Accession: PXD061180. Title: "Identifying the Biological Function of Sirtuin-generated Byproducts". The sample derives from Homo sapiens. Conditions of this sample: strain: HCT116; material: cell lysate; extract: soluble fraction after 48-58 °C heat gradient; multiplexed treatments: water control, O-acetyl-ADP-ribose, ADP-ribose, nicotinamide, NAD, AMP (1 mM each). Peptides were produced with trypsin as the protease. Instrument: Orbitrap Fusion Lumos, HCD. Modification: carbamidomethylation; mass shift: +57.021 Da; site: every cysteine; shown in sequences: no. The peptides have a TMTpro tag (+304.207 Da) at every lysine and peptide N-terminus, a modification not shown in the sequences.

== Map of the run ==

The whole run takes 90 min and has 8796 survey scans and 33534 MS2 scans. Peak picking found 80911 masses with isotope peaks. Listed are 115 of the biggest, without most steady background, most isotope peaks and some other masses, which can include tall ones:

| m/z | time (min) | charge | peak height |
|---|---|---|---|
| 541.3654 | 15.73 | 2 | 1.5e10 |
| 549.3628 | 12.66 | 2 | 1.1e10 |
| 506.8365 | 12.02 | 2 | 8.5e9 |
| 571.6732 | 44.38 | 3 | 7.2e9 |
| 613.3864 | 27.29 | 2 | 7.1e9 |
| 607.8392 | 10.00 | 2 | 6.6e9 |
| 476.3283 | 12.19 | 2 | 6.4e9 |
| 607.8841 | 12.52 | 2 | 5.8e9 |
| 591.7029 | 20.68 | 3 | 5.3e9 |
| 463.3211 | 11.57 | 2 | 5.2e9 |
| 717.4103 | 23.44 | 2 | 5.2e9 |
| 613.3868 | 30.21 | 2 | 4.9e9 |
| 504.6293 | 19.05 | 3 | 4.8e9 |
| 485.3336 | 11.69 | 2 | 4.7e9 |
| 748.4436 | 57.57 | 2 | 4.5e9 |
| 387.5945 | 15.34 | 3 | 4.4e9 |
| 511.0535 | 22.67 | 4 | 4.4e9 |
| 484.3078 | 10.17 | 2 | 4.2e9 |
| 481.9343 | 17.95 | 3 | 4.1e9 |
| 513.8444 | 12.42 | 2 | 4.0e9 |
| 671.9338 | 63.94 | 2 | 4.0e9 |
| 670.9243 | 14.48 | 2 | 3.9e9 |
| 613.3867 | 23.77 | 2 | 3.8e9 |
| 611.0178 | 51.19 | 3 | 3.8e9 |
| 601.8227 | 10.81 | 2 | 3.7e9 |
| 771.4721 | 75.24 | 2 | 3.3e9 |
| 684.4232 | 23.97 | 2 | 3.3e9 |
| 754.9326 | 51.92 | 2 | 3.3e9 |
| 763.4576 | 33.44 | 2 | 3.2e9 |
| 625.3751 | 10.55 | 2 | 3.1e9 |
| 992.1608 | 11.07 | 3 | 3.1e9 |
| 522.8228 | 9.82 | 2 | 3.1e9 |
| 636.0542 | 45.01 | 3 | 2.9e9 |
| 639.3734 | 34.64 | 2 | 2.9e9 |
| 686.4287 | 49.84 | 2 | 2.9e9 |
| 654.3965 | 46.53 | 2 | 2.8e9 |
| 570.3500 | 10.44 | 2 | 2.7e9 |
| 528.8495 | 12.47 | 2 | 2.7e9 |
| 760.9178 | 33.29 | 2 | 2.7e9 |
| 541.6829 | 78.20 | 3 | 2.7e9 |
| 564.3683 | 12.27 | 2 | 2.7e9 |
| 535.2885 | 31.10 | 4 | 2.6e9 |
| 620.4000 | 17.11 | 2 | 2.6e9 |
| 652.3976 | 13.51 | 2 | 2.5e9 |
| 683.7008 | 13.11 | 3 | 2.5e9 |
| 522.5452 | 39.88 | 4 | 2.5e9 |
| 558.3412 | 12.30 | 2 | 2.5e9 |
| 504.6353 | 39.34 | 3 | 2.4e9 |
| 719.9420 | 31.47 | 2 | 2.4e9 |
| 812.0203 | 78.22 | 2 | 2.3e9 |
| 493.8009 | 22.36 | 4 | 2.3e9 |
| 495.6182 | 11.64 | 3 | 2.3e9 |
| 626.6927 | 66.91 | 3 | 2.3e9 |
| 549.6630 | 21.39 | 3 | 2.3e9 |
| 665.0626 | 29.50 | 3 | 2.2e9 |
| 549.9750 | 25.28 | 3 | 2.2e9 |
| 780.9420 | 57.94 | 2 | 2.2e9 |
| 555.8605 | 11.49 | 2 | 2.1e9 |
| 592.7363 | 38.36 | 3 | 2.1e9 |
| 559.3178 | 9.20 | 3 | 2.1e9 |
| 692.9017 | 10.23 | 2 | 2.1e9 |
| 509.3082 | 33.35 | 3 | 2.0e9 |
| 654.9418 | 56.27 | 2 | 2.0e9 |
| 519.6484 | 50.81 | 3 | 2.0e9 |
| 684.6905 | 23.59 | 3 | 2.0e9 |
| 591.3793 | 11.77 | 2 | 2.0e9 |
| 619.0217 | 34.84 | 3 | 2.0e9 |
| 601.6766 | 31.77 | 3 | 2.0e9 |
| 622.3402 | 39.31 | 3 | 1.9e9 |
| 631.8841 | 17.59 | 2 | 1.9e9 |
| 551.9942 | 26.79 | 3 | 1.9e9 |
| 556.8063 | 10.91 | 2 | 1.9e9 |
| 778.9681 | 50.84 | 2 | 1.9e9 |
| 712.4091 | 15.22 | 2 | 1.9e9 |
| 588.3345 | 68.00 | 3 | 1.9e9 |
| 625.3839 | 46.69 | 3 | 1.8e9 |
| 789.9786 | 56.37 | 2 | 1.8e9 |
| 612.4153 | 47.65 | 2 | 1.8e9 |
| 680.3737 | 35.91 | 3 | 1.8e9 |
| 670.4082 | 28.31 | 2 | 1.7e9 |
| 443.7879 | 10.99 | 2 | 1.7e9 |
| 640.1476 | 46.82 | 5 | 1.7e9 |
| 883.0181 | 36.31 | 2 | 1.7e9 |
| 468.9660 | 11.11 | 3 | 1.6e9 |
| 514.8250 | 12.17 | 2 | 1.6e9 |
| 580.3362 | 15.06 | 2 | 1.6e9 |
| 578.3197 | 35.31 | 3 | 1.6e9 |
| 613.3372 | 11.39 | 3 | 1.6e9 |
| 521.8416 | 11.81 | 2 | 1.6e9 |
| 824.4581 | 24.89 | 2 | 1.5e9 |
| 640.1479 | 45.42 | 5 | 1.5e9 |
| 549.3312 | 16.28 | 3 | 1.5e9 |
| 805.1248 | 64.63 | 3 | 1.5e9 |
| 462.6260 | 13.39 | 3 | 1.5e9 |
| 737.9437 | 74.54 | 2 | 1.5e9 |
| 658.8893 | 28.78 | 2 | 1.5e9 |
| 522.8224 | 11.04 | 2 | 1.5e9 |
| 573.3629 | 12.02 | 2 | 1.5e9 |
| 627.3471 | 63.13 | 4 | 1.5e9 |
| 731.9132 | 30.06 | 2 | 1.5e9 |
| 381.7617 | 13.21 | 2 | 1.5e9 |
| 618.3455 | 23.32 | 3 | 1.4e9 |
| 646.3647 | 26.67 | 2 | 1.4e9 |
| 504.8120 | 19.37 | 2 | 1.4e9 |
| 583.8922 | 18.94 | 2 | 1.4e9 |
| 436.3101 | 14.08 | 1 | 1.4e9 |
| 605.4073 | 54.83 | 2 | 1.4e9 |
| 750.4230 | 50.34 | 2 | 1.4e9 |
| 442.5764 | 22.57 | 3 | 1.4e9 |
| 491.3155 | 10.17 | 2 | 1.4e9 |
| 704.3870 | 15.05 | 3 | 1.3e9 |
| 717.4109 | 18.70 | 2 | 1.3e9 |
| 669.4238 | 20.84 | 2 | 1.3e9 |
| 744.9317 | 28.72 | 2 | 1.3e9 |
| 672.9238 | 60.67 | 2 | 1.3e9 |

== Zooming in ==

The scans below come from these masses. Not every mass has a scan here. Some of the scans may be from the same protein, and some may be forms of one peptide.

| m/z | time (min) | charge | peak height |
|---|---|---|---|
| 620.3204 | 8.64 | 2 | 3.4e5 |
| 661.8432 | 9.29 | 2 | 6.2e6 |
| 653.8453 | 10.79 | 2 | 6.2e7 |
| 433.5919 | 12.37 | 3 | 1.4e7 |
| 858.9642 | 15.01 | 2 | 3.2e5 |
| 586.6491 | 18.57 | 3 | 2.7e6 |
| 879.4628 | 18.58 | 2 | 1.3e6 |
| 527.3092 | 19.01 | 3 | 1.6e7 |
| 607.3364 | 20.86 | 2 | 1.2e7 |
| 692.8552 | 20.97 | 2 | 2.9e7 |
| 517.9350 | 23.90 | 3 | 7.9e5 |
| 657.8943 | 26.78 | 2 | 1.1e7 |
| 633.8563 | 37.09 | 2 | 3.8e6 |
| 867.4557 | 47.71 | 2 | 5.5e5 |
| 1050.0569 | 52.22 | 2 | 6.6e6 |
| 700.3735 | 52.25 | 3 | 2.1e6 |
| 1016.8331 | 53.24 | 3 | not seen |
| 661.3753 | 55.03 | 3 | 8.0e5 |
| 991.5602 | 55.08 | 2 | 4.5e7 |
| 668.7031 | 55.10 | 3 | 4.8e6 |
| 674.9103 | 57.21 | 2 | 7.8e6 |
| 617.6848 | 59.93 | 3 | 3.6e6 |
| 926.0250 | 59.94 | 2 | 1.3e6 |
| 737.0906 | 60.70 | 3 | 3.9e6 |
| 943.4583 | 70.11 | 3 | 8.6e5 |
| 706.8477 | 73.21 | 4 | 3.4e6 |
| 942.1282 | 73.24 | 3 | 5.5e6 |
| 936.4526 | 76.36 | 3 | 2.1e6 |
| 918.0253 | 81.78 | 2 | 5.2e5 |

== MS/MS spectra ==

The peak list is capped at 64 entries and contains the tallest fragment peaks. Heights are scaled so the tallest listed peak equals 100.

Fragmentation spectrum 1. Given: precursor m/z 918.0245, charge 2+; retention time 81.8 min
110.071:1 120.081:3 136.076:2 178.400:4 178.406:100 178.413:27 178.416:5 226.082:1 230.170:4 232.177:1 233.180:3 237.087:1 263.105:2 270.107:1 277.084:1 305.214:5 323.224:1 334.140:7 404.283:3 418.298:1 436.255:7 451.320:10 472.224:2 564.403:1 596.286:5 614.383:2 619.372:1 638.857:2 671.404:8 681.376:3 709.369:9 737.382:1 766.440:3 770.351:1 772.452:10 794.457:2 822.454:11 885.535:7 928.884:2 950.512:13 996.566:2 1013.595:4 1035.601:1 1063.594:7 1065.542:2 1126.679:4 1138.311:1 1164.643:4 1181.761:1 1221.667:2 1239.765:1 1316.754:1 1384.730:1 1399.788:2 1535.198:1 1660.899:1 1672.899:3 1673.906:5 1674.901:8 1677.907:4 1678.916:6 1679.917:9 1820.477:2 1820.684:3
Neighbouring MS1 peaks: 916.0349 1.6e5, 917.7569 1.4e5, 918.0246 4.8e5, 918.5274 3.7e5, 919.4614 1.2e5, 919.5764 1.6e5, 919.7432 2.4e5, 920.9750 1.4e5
Top candidate: MCLLQITGYK - near certain, 99%
Peaks accounted for: 950.512 = b(5), 822.454 = b(4), 451.320 = y(1), 772.452 = y(4), 709.369 = b(3), 671.404 = y(3), 1063.594 = b(6), 436.255 = b(1), 885.535 = y(5), 596.286 = b(2), 305.214 = tag ion, 1164.643 = b(7), 1013.595 = y(6), 1126.679 = y(7), 681.376 = a(3), 614.383 = y(2), 1399.788 = y(9), 996.566 = y(6)-17, 1221.667 = b(8), 136.076 = imm Y, 794.457 = a(4), 1384.730 = b(9), 1035.601 = a(6), 1239.765 = y(8)

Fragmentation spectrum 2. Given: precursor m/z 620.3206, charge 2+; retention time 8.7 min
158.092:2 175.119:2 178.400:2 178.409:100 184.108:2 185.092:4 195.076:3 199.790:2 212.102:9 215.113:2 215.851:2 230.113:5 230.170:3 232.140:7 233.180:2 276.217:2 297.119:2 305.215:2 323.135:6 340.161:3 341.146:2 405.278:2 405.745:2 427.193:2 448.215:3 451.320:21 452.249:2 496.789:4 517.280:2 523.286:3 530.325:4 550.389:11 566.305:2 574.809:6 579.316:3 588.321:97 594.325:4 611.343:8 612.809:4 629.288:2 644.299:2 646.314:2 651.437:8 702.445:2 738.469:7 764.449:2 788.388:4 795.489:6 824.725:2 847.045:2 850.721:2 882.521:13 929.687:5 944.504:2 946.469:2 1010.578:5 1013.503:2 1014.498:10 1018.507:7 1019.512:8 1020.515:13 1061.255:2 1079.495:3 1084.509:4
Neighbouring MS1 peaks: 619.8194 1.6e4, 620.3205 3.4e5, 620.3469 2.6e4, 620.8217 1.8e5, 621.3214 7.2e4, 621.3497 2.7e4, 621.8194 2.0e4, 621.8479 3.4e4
Top candidate: M(+15.99)AAPTSEGR - very likely, 85%
Peaks accounted for: 588.321 = parent-64^2, 232.140 = y(2), 788.388 = y(8), 530.325 = b(3)-64, 594.325 = b(3), 523.286 = b(2), 448.215 = y(4), 944.504 = b(7)-64, 158.092 = y(1)-17, 646.314 = y(6), 215.113 = y(2)-17, 175.119 = y(1), 629.288 = y(6)-17, 452.249 = b(1), 305.215 = tag ion

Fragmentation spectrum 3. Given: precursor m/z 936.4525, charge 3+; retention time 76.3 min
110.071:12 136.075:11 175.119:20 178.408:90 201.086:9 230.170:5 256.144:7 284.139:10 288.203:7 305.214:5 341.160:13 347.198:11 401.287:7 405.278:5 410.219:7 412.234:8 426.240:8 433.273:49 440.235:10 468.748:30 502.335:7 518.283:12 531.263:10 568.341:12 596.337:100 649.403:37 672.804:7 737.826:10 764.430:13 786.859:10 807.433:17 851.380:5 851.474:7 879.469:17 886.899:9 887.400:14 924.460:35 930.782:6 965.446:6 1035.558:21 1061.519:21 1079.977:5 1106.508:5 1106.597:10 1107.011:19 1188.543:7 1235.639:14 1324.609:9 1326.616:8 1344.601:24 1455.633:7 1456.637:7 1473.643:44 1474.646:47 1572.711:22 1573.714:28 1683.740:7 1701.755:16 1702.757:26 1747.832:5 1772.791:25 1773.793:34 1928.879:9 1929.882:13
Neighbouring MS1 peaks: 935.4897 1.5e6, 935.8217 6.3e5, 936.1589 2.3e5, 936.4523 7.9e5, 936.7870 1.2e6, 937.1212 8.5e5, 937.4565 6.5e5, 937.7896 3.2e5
Top candidate: QYPWGVAEVEN(-17.03)GEHCDFTILR - likely, 70%
Peaks accounted for: 596.337 = b(2), 433.273 = b(1), 1474.646 = y(12) M+1, 1473.643 = y(12), 649.403 = y(5), 924.460 = y(7), 1773.793 = y(15) M+1, 1573.714 = y(13) M+1, 1702.757 = y(14) M+1, 1772.791 = y(15), 1344.601 = y(11), 1572.711 = y(13), 1061.519 = y(8), 1035.558 = b(6), 175.119 = y(1), 879.469 = b(4), 1701.755 = y(14), 1235.639 = b(8), 887.400 = y(15)^2 M+1, 764.430 = y(6), 1929.882 = y(17) M+1, 341.160 = internal PWG, 110.071 = imm H, 568.341 = a(2), 136.075 = imm Y, 531.263 = y(8)^2, 1106.597 = b(7), 786.859 = y(13)^2, 284.139 = internal PW, 886.899 = y(15)^2, 1928.879 = y(17), 201.086 = internal AE, 1456.637 = y(12)-18 M+1, 256.144 = internal PW-28, 288.203 = y(2), 502.335 = y(4), 851.474 = a(4), 1683.740 = y(14)-18, 401.287 = y(3), 672.804 = y(11)^2, 1455.633 = y(12)-18, 930.782 = parent-17^3, 1079.977 = b(16)^2, 405.278 = a(1), 305.214 = tag ion, 851.380 = y(14)^2, 1106.508 = y(19)^2

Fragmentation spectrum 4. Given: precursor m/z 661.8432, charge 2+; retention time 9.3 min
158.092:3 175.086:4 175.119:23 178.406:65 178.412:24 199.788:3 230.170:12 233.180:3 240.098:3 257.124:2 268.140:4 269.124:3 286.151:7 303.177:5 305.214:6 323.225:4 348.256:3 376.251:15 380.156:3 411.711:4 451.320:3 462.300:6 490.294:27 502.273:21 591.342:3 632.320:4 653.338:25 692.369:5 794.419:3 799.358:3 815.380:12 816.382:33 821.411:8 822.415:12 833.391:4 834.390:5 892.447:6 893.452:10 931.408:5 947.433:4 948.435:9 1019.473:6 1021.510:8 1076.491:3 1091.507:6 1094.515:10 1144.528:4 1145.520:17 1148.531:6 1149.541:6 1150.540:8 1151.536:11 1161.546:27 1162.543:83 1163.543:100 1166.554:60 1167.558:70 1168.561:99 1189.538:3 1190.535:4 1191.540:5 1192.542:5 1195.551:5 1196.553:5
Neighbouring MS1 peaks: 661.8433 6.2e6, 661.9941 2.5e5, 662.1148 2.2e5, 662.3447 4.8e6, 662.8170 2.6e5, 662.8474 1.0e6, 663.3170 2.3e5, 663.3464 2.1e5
Top candidate: ANW(+15.99)EAQQR - very likely, 90%
Peaks accounted for: 490.294 = b(2), 175.119 = y(1), 502.273 = y(4), 376.251 = b(1), 815.380 = y(6)-18, 821.411 = b(4), 286.151 = y(2)-17, 305.214 = tag ion, 892.447 = b(5), 462.300 = a(2), 692.369 = b(3), 303.177 = y(2), 833.391 = y(6), 947.433 = y(7), 158.092 = y(1)-17, 348.256 = a(1)

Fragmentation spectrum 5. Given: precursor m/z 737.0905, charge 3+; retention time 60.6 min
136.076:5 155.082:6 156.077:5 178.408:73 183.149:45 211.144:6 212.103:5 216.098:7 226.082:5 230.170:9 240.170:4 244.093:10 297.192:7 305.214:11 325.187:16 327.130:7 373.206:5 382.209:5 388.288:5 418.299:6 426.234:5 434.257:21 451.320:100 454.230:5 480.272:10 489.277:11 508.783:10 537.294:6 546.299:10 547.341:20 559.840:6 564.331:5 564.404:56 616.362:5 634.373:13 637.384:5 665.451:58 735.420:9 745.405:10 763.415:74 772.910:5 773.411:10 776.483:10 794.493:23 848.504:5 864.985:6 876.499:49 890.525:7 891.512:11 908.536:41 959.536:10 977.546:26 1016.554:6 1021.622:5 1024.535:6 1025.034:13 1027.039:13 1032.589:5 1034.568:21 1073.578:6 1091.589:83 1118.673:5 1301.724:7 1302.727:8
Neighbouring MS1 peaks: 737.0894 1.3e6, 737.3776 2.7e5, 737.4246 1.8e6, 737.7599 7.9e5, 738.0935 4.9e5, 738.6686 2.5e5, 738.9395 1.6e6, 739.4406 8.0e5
Top candidate: EISEITGGPINETLK - near certain, 99%
Peaks accounted for: 451.320 = y(1), 1091.589 = b(8), 763.415 = b(4), 665.451 = y(3), 564.404 = y(2), 876.499 = b(5), 183.149 = internal PI-28, 908.536 = y(5), 977.546 = b(6), 794.493 = y(4), 1034.568 = b(7), 434.257 = b(1), 547.341 = b(2), 325.187 = internal PIN, 634.373 = b(3), 891.512 = y(5)-17, 305.214 = tag ion, 959.536 = b(6)-18, 244.093 = internal NE, 776.483 = y(4)-18, 745.405 = b(4)-18, 735.420 = a(4), 1302.727 = b(10) M+1, 1301.724 = b(10), 216.098 = internal TGG, 890.525 = y(5)-18, 1016.554 = b(7)-18, 211.144 = internal PI, 1073.578 = b(8)-18, 559.840 = y(7)^2, 155.082 = internal GP, 454.230 = internal PINE, 212.103 = internal GGP, 382.209 = internal GPIN, 1118.673 = y(7), 616.362 = b(3)-18, 848.504 = a(5), 226.082 = internal NE-18, 1021.622 = y(6)

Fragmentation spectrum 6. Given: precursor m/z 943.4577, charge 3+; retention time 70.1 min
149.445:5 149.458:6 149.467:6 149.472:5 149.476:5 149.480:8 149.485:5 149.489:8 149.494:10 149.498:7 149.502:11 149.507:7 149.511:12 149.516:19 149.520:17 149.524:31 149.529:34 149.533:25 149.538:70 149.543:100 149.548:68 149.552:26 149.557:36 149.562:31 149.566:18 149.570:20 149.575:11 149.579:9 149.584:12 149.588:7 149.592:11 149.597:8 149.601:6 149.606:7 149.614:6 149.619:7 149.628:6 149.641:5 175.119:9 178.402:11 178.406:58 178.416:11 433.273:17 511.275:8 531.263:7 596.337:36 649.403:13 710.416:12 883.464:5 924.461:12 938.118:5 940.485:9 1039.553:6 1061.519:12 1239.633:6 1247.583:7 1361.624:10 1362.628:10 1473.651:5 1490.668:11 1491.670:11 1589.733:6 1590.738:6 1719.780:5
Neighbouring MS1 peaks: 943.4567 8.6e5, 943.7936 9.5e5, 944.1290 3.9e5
Top candidate: QYPW(+3.99)GVAEVENGEHCDFTILR - very likely, 90%
Peaks accounted for: 596.337 = b(2), 433.273 = b(1), 649.403 = y(5), 1061.519 = y(8), 924.461 = y(7), 1491.670 = y(12) M+1, 1490.668 = y(12), 1362.628 = y(11) M+1, 1361.624 = y(11), 940.485 = b(5), 175.119 = y(1), 1247.583 = y(10), 531.263 = y(8)^2, 1590.738 = y(13) M+1, 1239.633 = b(8), 1039.553 = b(6), 1589.733 = y(13), 1473.651 = y(12)-17, 883.464 = b(4)

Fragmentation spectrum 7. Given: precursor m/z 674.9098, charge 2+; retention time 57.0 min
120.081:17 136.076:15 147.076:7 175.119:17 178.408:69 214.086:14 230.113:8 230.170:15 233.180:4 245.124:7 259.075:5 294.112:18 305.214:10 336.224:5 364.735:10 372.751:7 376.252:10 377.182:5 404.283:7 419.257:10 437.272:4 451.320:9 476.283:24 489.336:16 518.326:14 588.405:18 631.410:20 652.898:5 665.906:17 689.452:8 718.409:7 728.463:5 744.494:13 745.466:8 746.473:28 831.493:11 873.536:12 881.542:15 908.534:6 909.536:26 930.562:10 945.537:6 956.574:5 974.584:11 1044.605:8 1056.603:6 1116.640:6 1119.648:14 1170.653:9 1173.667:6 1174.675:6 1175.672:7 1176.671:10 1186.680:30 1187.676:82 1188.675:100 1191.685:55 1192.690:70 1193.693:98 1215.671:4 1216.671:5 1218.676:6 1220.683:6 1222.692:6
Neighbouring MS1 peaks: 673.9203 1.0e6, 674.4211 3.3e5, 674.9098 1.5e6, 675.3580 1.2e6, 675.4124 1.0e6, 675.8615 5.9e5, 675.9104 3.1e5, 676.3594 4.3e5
Top candidate: NVLLETLSR - near certain, 99%
Peaks accounted for: 476.283 = y(4), 631.410 = b(3), 665.906 = parent-18^2, 175.119 = y(1), 518.326 = b(2), 744.494 = b(4), 873.536 = b(5), 831.493 = y(7), 974.584 = b(6), 419.257 = b(1), 305.214 = tag ion, 930.562 = y(8), 245.124 = y(2)-17, 718.409 = y(6), 956.574 = b(6)-18

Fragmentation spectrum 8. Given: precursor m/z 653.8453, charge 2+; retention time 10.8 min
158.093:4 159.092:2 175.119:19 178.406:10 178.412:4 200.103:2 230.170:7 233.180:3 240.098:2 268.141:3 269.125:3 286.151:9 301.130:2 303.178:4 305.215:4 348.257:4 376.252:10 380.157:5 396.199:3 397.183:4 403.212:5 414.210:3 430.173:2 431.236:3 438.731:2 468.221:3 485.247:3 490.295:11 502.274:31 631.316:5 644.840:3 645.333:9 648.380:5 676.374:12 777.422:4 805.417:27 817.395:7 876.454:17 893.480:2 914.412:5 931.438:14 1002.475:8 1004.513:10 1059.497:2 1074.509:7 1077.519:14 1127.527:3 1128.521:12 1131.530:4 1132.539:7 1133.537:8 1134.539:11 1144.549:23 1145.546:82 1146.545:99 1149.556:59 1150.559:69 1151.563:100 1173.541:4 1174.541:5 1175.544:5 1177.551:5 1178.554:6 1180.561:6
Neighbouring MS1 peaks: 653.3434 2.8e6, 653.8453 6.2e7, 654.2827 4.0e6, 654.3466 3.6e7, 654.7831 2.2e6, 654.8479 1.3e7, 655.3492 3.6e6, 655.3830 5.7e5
Compared with scan 4, this peptide measures about 16.00 Da lighter. Shared peaks include that scan's b(1), b(2), y(1), y(2) and y(4). Moved by the same mass: scan 4's b(3) to 676.374, b(4) to 805.417, b(5) to 876.454, y(6) to 817.395, y(7) to 931.438.
Top candidate: ANWEAQQR - near certain, 99%
Peaks accounted for: 502.274 = y(4), 805.417 = b(4), 175.119 = y(1), 876.454 = b(5), 931.438 = y(7), 676.374 = b(3), 490.295 = b(2), 376.252 = b(1), 1004.513 = b(6), 645.333 = parent-17^2, 286.151 = y(2)-17, 817.395 = y(6), 914.412 = y(7)-17, 648.380 = a(3), 631.316 = y(5), 303.178 = y(2), 305.215 = tag ion, 158.093 = y(1)-17, 348.257 = a(1), 777.422 = a(4), 431.236 = y(3), 485.247 = y(4)-17, 644.840 = parent-18^2, 414.210 = y(3)-17, 159.092 = imm W, 430.173 = internal NWE

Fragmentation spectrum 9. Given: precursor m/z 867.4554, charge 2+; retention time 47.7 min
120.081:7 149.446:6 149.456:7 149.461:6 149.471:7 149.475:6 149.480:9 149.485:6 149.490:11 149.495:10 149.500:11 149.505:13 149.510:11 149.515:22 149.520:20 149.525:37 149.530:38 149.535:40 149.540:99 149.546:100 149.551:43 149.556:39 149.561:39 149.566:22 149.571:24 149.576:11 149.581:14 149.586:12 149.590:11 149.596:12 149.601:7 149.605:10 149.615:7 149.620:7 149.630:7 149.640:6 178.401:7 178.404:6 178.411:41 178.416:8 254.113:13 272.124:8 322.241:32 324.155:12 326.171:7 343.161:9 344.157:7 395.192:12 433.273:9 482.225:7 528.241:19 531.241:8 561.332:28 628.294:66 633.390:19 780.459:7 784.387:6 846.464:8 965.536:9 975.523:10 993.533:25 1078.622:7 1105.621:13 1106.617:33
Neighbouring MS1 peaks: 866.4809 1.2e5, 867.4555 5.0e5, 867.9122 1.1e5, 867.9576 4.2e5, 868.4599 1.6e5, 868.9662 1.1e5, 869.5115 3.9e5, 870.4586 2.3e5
Top candidate: QGAPTSFLPPEASQ - likely, 70%
Peaks accounted for: 628.294 = y(6), 1106.617 = b(8), 561.332 = b(3), 993.533 = b(7), 975.523 = b(7)-18, 433.273 = b(1), 965.536 = a(7), 531.241 = y(5), 846.464 = b(6), 1078.622 = a(8), 120.081 = imm F

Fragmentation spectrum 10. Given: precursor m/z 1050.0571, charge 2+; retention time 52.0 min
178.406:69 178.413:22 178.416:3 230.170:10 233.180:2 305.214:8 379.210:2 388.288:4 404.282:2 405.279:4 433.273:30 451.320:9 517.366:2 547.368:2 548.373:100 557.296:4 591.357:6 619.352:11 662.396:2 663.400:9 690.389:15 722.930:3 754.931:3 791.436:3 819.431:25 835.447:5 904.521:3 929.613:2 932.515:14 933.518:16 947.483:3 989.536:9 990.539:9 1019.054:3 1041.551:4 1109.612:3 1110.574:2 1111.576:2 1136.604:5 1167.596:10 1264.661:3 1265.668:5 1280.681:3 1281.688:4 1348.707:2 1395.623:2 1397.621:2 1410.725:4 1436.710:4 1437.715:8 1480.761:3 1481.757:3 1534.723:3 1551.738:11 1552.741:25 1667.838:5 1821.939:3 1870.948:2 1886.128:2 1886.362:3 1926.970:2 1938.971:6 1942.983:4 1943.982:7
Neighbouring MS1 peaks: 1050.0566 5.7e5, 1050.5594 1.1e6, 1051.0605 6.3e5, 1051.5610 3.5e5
Top candidate: QWAEIGFQGDDPK - near certain, 99%
Peaks accounted for: 548.373 = y(2), 433.273 = b(1), 819.431 = b(4), 933.518 = b(5) M+1, 690.389 = b(3), 932.515 = b(5), 619.352 = b(2), 1551.738 = b(11), 1167.596 = y(8), 663.400 = y(3), 451.320 = y(1), 990.539 = b(6) M+1, 989.536 = b(6), 305.214 = tag ion, 591.357 = a(2), 1136.604 = b(7), 835.447 = y(5), 1265.668 = b(8) M+1, 1041.551 = parent-17^2, 1436.710 = b(10), 405.279 = a(1), 1281.688 = y(9) M+1, 1534.723 = b(11)-17, 1481.757 = y(11) M+1, 1264.661 = b(8), 1280.681 = y(9), 1480.761 = y(11), 791.436 = a(4), 904.521 = a(5), 662.396 = a(3), 1111.576 = y(7) M+1, 1110.574 = y(7)

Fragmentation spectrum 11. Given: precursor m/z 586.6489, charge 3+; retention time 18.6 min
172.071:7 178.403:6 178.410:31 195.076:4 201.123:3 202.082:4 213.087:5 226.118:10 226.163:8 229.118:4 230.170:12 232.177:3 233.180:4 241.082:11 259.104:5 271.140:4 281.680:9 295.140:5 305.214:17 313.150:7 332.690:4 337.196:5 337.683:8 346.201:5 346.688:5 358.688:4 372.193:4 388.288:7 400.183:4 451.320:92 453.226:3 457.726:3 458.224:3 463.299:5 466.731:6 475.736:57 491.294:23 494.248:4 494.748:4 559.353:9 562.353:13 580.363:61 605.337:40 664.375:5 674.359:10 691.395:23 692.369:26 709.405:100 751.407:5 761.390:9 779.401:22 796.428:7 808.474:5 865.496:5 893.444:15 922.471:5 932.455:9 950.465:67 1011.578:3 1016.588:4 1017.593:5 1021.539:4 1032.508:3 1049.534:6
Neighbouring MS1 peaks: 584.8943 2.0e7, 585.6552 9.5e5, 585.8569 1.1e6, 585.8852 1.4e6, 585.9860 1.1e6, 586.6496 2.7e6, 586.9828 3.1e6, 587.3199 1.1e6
Top candidate: WNSSNGVEEK - near certain, 99%
Peaks accounted for: 709.405 = y(3), 451.320 = y(1), 950.465 = b(6), 580.363 = y(2), 605.337 = b(2), 692.369 = b(3), 491.294 = b(1), 691.395 = y(3)-18, 779.401 = b(4), 305.214 = tag ion, 893.444 = b(5), 562.353 = y(2)-18, 674.359 = b(3)-18, 932.455 = b(6)-18, 281.680 = y(2)-18^2, 761.390 = b(4)-18, 226.163 = y(1)^2, 172.071 = internal NG, 1049.534 = b(7), 463.299 = a(1), 259.104 = internal SNG, 808.474 = y(4), 664.375 = a(3), 865.496 = y(5), 751.407 = a(4), 922.471 = a(6), 346.201 = y(3)-18^2, 1021.539 = a(7), 400.183 = internal NGVE, 202.082 = internal NS, 229.118 = internal VE, 271.140 = internal NGV, 201.123 = internal VE-28, 1032.508 = b(7)-17

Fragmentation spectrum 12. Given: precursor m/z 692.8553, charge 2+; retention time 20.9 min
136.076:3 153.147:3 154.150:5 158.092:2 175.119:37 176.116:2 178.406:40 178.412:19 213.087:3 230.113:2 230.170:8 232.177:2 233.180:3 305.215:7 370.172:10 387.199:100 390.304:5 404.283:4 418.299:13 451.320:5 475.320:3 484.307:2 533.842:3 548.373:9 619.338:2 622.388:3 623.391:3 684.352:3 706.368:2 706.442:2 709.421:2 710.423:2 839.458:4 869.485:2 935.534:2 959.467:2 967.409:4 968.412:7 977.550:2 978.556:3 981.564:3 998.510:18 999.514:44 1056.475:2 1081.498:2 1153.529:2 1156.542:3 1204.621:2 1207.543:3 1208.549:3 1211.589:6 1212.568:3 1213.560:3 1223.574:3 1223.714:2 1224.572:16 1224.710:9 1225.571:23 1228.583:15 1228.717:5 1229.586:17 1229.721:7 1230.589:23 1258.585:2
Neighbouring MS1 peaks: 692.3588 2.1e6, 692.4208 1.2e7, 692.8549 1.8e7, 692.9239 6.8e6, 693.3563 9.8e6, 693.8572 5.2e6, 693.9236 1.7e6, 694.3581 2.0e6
Top candidate: LGFSSSDPDR - very likely, 95%
Peaks accounted for: 387.199 = y(3), 175.119 = y(1), 998.510 = b(7), 418.299 = b(1), 370.172 = y(3)-17, 305.215 = tag ion, 390.304 = a(1), 967.409 = y(9), 475.320 = b(2), 622.388 = b(3), 158.092 = y(1)-17, 709.421 = b(4)

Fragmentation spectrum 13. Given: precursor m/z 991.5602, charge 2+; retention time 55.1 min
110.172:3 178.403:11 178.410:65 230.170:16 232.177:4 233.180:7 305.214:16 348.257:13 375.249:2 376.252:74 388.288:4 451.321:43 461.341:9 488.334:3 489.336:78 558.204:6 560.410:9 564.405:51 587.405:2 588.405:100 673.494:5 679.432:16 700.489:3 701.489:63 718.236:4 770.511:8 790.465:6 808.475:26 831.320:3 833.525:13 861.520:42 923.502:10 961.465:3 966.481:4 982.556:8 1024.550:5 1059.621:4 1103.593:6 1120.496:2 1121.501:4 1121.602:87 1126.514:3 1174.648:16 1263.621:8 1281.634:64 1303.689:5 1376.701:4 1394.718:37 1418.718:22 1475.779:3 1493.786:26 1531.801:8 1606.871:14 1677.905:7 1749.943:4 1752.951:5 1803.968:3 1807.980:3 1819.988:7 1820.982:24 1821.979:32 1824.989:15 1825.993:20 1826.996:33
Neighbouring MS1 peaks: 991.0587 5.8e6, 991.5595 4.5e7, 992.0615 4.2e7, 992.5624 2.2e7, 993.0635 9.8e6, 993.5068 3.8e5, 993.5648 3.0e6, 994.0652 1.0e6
Top candidate: AIVICPTDEDLK - near certain, 99%
Peaks accounted for: 588.405 = b(3), 1121.602 = y(7), 489.336 = b(2), 376.252 = b(1), 1281.634 = y(8), 701.489 = b(4), 564.405 = y(2), 451.321 = y(1), 861.520 = b(5), 1394.718 = y(9), 808.475 = y(4), 1493.786 = y(10), 1418.718 = b(10), 305.214 = tag ion, 1174.648 = b(8), 679.432 = y(3), 1606.871 = y(11), 833.525 = a(5), 348.257 = a(1), 923.502 = y(5), 461.341 = a(2), 560.410 = a(3), 1263.621 = y(8)-18, 982.556 = parent-18^2, 1531.801 = b(11), 1103.593 = y(7)-18, 558.204 = internal PTDED, 790.465 = y(4)-18, 1303.689 = b(9), 673.494 = a(4), 1024.550 = y(6), 1376.701 = y(9)-18, 1059.621 = b(7), 1475.779 = y(10)-18

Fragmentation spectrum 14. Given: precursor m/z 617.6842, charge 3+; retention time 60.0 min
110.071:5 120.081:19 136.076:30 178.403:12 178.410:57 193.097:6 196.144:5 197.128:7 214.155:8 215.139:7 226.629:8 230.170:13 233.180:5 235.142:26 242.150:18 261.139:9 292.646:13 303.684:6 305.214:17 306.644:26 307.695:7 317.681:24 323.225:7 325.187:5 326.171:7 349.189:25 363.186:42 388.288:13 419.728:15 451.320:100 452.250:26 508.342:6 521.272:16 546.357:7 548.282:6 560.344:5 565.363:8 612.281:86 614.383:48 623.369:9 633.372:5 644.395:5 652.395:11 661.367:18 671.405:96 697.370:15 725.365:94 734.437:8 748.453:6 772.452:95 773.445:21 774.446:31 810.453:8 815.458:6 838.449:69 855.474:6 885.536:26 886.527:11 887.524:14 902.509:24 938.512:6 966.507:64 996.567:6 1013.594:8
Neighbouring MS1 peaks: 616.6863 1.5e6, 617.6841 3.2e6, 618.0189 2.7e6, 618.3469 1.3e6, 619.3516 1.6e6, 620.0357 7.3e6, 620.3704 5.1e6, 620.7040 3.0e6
Against scan 1, this peptide measures about 16.00 Da heavier. Shared peaks include that scan's y(1), y(2), y(3), y(4), y(5) and y(6). Shifted by that mass: that scan's b(1) to 452.250, b(2) to 612.281, b(3) to 725.365, b(4) to 838.449, b(5) to 966.507.
Top candidate: M(+15.99)CLLQITGYK - near certain, 99%
Peaks accounted for: 451.320 = y(1), 671.405 = y(3), 772.452 = y(4), 725.365 = b(3), 612.281 = b(2), 838.449 = b(4), 966.507 = b(5), 614.383 = y(2), 774.446 = b(4)-64, 136.076 = imm Y, 885.536 = y(5), 452.250 = b(1), 902.509 = b(5)-64, 661.367 = b(3)-64, 242.150 = internal LQ, 305.214 = tag ion, 697.370 = a(3), 810.453 = a(4), 214.155 = internal LQ-28, 1013.594 = y(6), 307.695 = y(2)^2, 215.139 = internal IT, 197.128 = internal IT-18, 938.512 = a(5), 548.282 = b(2)-64, 996.567 = y(6)-17

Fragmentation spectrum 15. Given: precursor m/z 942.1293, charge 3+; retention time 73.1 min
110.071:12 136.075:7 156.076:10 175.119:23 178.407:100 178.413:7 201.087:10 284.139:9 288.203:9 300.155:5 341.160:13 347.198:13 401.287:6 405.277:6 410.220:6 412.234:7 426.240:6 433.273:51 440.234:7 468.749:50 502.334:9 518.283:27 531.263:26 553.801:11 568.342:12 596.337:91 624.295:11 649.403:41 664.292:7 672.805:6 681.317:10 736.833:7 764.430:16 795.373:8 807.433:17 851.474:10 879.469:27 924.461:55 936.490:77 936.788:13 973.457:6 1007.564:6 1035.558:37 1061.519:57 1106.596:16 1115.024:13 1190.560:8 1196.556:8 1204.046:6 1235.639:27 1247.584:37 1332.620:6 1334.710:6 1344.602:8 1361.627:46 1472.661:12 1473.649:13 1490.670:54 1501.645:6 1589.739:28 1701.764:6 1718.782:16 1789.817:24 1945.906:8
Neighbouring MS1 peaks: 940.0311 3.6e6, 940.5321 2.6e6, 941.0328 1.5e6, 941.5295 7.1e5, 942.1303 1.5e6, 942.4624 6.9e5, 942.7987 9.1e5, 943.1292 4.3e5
Relative to scan 6, this peptide measures about 3.99 Da lighter. The peaks in common include that scan's y(5), y(7), y(8), y(8)^2, y(10), y(11), y(12) and y(13). Moved by the same mass: that scan's b(4) to 879.469, b(5) to 936.490, b(6) to 1035.558, b(8) to 1235.639.
Top candidate: QYPWGVAEVENGEHCDFTILR - near certain, 99%
Peaks accounted for: 596.337 = b(2), 936.490 = b(5), 1061.519 = y(8), 924.461 = y(7), 1490.670 = y(12), 433.273 = b(1), 1361.627 = y(11), 649.403 = y(5), 1035.558 = b(6), 1247.584 = y(10), 1589.739 = y(13), 1235.639 = b(8), 879.469 = b(4), 531.263 = y(8)^2, 1789.817 = y(15), 175.119 = y(1), 764.430 = y(6), 1106.596 = b(7), 1718.782 = y(14), 341.160 = internal PWG, 1115.024 = y(19)^2, 1473.649 = y(12)-17, 110.071 = imm H, 568.342 = a(2), 1472.661 = y(12)-18, 624.295 = y(10)^2, 681.317 = y(11)^2, 201.087 = internal AE, 851.474 = a(4), 502.334 = y(4), 288.203 = y(2), 284.139 = internal PW, 1190.560 = y(9), 795.373 = y(13)^2, 1945.906 = y(17), 1196.556 = y(20)^2, 1344.602 = y(11)-17, 736.833 = y(12)-18^2, 136.075 = imm Y, 973.457 = y(17)^2, 1007.564 = a(6), 401.287 = y(3), 672.805 = y(11)-17^2, 405.277 = a(1), 1334.710 = b(9), 1701.764 = y(14)-17, 300.155 = internal VAE

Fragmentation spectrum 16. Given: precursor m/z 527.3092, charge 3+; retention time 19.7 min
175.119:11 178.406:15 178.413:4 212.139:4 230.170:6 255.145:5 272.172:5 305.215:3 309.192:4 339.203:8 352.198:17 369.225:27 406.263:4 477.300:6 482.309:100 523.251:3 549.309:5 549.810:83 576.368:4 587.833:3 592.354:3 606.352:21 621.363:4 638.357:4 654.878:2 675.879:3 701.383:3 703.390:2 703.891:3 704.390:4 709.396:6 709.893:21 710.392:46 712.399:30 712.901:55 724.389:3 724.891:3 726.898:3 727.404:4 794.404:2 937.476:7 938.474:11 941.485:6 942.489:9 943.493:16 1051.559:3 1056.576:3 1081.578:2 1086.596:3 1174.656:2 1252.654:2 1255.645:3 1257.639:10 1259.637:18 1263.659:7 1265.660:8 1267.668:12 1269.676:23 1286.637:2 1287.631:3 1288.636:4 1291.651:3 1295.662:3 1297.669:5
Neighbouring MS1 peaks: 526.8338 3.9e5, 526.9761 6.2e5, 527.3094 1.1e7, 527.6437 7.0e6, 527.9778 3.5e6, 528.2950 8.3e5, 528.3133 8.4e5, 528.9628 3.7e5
Top candidate: no peptide assigned

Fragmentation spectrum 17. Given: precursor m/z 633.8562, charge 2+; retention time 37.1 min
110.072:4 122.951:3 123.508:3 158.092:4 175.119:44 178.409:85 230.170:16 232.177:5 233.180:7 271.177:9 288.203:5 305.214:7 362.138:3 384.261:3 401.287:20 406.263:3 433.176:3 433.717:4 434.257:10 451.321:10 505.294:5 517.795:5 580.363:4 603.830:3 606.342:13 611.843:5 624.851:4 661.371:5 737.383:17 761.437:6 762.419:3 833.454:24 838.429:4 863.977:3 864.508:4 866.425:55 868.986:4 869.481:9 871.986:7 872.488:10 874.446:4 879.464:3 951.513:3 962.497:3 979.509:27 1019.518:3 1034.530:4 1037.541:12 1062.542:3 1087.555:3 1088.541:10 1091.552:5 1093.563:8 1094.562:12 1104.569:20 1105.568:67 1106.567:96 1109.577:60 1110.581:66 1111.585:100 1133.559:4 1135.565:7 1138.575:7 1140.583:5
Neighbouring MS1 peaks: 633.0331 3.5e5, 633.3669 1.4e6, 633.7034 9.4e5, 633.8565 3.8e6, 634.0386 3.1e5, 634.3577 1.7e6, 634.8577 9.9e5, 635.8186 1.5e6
Top candidate: EATMELLR - near certain, 99%
Peaks accounted for: 866.425 = b(5), 175.119 = y(1), 979.509 = b(6), 833.454 = y(7), 401.287 = y(3), 737.383 = b(4), 606.342 = b(3), 434.257 = b(1), 271.177 = y(2)-17, 305.214 = tag ion, 505.294 = b(2), 288.203 = y(2), 661.371 = y(5), 624.851 = parent-18^2, 838.429 = a(5), 158.092 = y(1)-17, 762.419 = y(6), 406.263 = a(1), 433.176 = internal ATME, 951.513 = a(6), 384.261 = y(3)-17, 362.138 = internal TME

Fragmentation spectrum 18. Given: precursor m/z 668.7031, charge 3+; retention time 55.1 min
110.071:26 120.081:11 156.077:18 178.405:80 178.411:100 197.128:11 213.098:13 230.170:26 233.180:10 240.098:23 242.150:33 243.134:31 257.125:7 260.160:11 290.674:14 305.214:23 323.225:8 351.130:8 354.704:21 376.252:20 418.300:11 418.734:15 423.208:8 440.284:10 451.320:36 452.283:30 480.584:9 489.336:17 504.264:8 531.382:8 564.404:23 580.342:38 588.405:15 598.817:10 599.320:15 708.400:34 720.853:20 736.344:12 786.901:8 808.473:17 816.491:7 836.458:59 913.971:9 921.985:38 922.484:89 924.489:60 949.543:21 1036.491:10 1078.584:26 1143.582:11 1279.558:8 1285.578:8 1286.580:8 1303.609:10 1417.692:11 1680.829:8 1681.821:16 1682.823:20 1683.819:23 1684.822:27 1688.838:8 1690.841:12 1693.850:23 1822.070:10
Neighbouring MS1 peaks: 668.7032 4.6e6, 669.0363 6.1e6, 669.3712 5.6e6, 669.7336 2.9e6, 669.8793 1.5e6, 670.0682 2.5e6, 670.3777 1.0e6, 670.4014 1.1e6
Top candidate: AIVICPTDEDLK with a sodium ion in place of a proton (+21.982 Da); the site is not settled - toss-up, 40%
Peaks accounted for: 451.320 = y(1), 564.404 = y(2), 305.214 = tag ion, 376.252 = b(1), 489.336 = b(2), 808.473 = y(4), 588.405 = b(3), 1143.582 = y(7), 1303.609 = y(8), 1286.580 = y(8)-17

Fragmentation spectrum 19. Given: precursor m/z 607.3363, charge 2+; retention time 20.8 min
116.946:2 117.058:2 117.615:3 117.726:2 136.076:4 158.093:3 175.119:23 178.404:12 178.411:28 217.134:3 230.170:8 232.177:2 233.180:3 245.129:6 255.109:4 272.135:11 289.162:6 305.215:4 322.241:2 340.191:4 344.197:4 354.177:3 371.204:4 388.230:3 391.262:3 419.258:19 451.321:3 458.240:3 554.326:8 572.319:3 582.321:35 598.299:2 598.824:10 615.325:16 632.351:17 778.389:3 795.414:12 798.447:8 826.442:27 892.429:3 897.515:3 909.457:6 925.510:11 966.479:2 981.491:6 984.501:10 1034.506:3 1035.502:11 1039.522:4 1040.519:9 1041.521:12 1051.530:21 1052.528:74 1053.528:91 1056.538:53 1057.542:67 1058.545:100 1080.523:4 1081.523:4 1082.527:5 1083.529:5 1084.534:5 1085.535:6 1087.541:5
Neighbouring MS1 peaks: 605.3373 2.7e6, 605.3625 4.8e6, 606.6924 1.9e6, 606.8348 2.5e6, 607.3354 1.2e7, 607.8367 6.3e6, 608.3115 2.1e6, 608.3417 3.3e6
Top candidate: NYPFVNR - near certain, 99%
Peaks accounted for: 582.321 = b(2), 826.442 = b(4), 175.119 = y(1), 419.258 = b(1), 632.351 = y(5), 615.325 = y(5)-17, 795.414 = y(6), 272.135 = y(2)-17, 925.510 = b(5), 598.824 = parent-17^2, 554.326 = a(2), 798.447 = a(4), 289.162 = y(2), 371.204 = y(3)-17, 305.215 = tag ion, 136.076 = imm Y, 344.197 = internal PFV, 778.389 = y(6)-17, 458.240 = internal PFVN, 388.230 = y(3), 158.093 = y(1)-17, 897.515 = a(5), 391.262 = a(1)

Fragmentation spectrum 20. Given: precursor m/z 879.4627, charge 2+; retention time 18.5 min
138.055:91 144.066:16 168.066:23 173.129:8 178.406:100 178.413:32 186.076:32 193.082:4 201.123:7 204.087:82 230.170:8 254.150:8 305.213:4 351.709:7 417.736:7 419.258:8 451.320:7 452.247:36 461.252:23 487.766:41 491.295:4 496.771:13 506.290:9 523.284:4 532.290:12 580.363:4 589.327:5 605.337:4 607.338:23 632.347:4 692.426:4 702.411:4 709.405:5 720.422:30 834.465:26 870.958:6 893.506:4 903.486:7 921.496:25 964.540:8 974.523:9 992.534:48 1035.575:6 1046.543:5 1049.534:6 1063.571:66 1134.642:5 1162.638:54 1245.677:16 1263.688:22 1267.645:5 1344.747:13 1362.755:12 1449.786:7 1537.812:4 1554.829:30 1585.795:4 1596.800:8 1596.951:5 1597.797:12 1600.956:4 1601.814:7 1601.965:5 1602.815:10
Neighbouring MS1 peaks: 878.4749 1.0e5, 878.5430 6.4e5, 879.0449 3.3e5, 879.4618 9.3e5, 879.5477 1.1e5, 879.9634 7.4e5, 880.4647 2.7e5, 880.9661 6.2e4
Top candidate: WNSSNGVEEK - toss-up, 40%
Peaks accounted for: 451.320 = y(1), 1049.534 = b(7), 870.958 = parent-17^2, 1267.645 = y(9), 709.405 = y(3), 491.295 = b(1), 605.337 = b(2), 580.363 = y(2), 305.213 = tag ion

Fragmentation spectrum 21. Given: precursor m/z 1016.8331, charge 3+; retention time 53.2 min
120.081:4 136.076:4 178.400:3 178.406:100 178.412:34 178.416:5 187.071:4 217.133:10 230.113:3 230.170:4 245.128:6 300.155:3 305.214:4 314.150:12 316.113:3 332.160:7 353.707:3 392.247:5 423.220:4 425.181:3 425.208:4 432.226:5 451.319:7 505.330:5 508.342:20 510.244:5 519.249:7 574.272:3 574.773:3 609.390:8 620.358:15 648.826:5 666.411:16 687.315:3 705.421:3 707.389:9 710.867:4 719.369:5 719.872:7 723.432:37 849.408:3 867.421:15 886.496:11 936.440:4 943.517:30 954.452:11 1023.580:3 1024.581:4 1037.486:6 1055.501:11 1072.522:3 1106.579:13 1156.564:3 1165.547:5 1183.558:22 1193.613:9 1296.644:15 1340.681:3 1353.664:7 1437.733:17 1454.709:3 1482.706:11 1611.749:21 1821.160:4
Top candidate: SLDSCSTQLGEEPFSYGYGGTGK - near certain, 99%
Peaks accounted for: 723.432 = y(5), 943.517 = y(7), 1183.558 = b(8), 1611.749 = b(12), 508.342 = y(2), 1437.733 = y(11), 666.411 = y(4), 1296.644 = b(9), 620.358 = b(3), 867.421 = b(5), 1106.579 = y(8), 314.150 = internal PFS-18, 1482.706 = b(11), 954.452 = b(6), 886.496 = y(6), 1055.501 = b(7), 217.133 = internal PF-28, 1193.613 = y(9), 707.389 = b(4), 609.390 = y(3), 451.319 = y(1), 332.160 = internal PFS, 719.872 = y(11)^2 M+1, 1353.664 = b(10), 1037.486 = b(7)-18, 245.128 = internal PF, 719.369 = y(11)^2, 392.247 = b(1), 505.330 = b(2), 1165.547 = b(8)-18, 120.081 = imm F, 136.076 = imm Y, 936.440 = b(6)-18, 305.214 = tag ion, 187.071 = internal GE, 705.421 = y(5)-18, 230.113 = internal TQ, 353.707 = y(5)-17^2, 1340.681 = y(10), 1454.709 = a(11), 316.113 = internal GEE, 849.408 = b(5)-18, 300.155 = internal LGE

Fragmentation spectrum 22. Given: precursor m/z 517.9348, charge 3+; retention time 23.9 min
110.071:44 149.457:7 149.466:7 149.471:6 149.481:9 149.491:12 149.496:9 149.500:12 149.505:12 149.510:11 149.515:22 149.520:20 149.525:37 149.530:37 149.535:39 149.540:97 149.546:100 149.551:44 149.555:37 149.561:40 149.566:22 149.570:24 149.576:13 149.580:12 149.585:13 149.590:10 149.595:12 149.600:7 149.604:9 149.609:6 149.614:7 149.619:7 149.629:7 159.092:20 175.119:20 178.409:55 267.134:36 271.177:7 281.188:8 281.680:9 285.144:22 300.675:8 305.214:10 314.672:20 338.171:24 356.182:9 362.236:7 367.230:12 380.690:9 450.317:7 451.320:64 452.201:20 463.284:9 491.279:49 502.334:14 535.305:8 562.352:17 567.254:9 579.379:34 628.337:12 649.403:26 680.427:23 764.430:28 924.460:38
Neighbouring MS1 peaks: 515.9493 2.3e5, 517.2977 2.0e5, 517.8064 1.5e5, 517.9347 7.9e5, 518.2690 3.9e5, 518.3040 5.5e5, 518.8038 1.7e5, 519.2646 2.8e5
Against scan 15, the neutral mass is about 1272.58 Da lighter. Shared peaks include that scan's y(1), y(4), y(5), y(6) and y(7).
Top candidate: GEHCDFTILR - near certain, 99%
Peaks accounted for: 491.279 = b(2), 110.071 = imm H, 924.460 = y(7), 764.430 = y(6), 649.403 = y(5), 452.201 = b(5)^2, 175.119 = y(1), 314.672 = b(3)^2, 502.334 = y(4), 628.337 = b(3), 305.214 = tag ion, 567.254 = b(7)-18^2, 463.284 = a(2), 271.177 = y(2)-17, 362.236 = b(1)

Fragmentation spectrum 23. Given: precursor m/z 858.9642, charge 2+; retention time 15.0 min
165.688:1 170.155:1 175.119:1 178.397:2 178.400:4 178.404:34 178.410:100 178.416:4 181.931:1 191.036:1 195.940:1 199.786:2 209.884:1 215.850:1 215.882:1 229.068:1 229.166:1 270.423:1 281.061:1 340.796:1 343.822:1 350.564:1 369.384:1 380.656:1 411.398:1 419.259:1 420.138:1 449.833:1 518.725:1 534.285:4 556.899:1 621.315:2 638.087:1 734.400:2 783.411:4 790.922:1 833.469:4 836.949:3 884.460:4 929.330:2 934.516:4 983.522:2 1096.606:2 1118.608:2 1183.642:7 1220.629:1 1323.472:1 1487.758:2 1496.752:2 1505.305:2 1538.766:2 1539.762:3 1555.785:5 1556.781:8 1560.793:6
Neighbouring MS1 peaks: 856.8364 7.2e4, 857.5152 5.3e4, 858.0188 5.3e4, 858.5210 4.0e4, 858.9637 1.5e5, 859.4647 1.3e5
Top candidate: NDSLVTPSPQQAR - near certain, 99%
Peaks accounted for: 1183.642 = y(11), 783.411 = y(7), 534.285 = b(2), 884.460 = y(8), 934.516 = b(6), 833.469 = b(5), 734.400 = b(4), 983.522 = y(9), 621.315 = b(3), 1096.606 = y(10), 1118.608 = b(8), 175.119 = y(1), 419.259 = b(1)

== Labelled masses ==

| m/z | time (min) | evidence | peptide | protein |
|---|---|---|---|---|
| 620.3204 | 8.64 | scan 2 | M(+15.99)AAPTSEGR | CCDC88C |
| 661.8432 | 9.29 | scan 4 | ANW(+15.99)EAQQR | SEPTIN7 |
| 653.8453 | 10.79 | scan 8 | ANWEAQQR | SEPTIN7 |
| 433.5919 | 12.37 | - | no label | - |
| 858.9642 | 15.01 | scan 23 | NDSLVTPSPQQAR | MFF |
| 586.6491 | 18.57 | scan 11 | WNSSNGVEEK | TERF2 |
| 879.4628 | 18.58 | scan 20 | WNSSNGVEEK (only a guess) | TERF2, if the peptide is right |
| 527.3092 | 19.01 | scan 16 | no label | - |
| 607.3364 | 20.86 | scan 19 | NYPFVNR | TERF2 |
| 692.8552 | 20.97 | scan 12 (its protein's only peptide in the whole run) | LGFSSSDPDR | DCAF1 (rests on one peptide) |
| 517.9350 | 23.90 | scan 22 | GEHCDFTILR | SEPTIN7 |
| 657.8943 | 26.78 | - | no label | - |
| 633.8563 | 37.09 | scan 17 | EATMELLR | CCDC88C |
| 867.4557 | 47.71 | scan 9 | QGAPTSFLPPEASQ (uncertain) | HNRNPUL1, if the peptide is right |
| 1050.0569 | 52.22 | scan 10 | QWAEIGFQGDDPK | ELMOD2 |
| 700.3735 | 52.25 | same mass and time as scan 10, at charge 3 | QWAEIGFQGDDPK | ELMOD2 |
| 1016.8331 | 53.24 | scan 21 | SLDSCSTQLGEEPFSYGYGGTGK | HNRNPUL1 |
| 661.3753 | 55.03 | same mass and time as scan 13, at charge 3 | AIVICPTDEDLK | HNRNPUL1 |
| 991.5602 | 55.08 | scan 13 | AIVICPTDEDLK | HNRNPUL1 |
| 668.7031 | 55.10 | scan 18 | AIVICPTDEDLK + a sodium ion in place of a proton (+21.982 Da) (site open) (only a guess) | HNRNPUL1, if the peptide is right |
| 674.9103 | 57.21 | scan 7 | NVLLETLSR | LRPAP1 |
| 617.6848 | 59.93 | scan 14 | M(+15.99)CLLQITGYK | ELMOD2 |
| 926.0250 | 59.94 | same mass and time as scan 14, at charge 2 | M(+15.99)CLLQITGYK | ELMOD2 |
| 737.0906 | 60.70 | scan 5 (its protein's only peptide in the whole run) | EISEITGGPINETLK | MLYCD (rests on one peptide) |
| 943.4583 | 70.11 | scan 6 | QYPW(+3.99)GVAEVENGEHCDFTILR | SEPTIN7 |
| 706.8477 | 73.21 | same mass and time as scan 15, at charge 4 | QYPWGVAEVENGEHCDFTILR | SEPTIN7 |
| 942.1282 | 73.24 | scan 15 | QYPWGVAEVENGEHCDFTILR | SEPTIN7 |
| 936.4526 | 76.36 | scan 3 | QYPWGVAEVEN(-17.03)GEHCDFTILR (uncertain) | SEPTIN7, if the peptide is right |
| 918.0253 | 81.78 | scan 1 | MCLLQITGYK | ELMOD2 |

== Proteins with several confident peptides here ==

- Scans 1, 10 and 14: 2 peptides of ELMO domain-containing protein 2 (ELMOD2, Q8IZ81). These scans cover residues 97-106 and 151-163 of its 293 residues.
- Scans 2 and 17: 2 peptides of Protein Daple (CCDC88C, Q9P219). These scans cover residues 1047-1054 and 1735-1743 of its 2028 residues.
- Scans 4, 6, 8, 15 and 22: 3 peptides of Septin-7 (SEPTIN7, Q16181). These scans cover residues 266-286 and 409-416 of its 437 residues. Scan 3 may belong here too.
- Scans 11 and 19: 2 peptides of Telomeric repeat-binding factor 2 (TERF2, Q15554). These scans cover residues 453-462 and 518-524 of its 542 residues. Scan 20 may belong here too.
- Scans 13 and 21: 2 peptides of Heterogeneous nuclear ribonucleoprotein U-like protein 1 (HNRNPUL1, Q9BUJ2). These scans cover residues 287-309 and 528-539 of its 856 residues. Scans 9 and 18 may belong here too.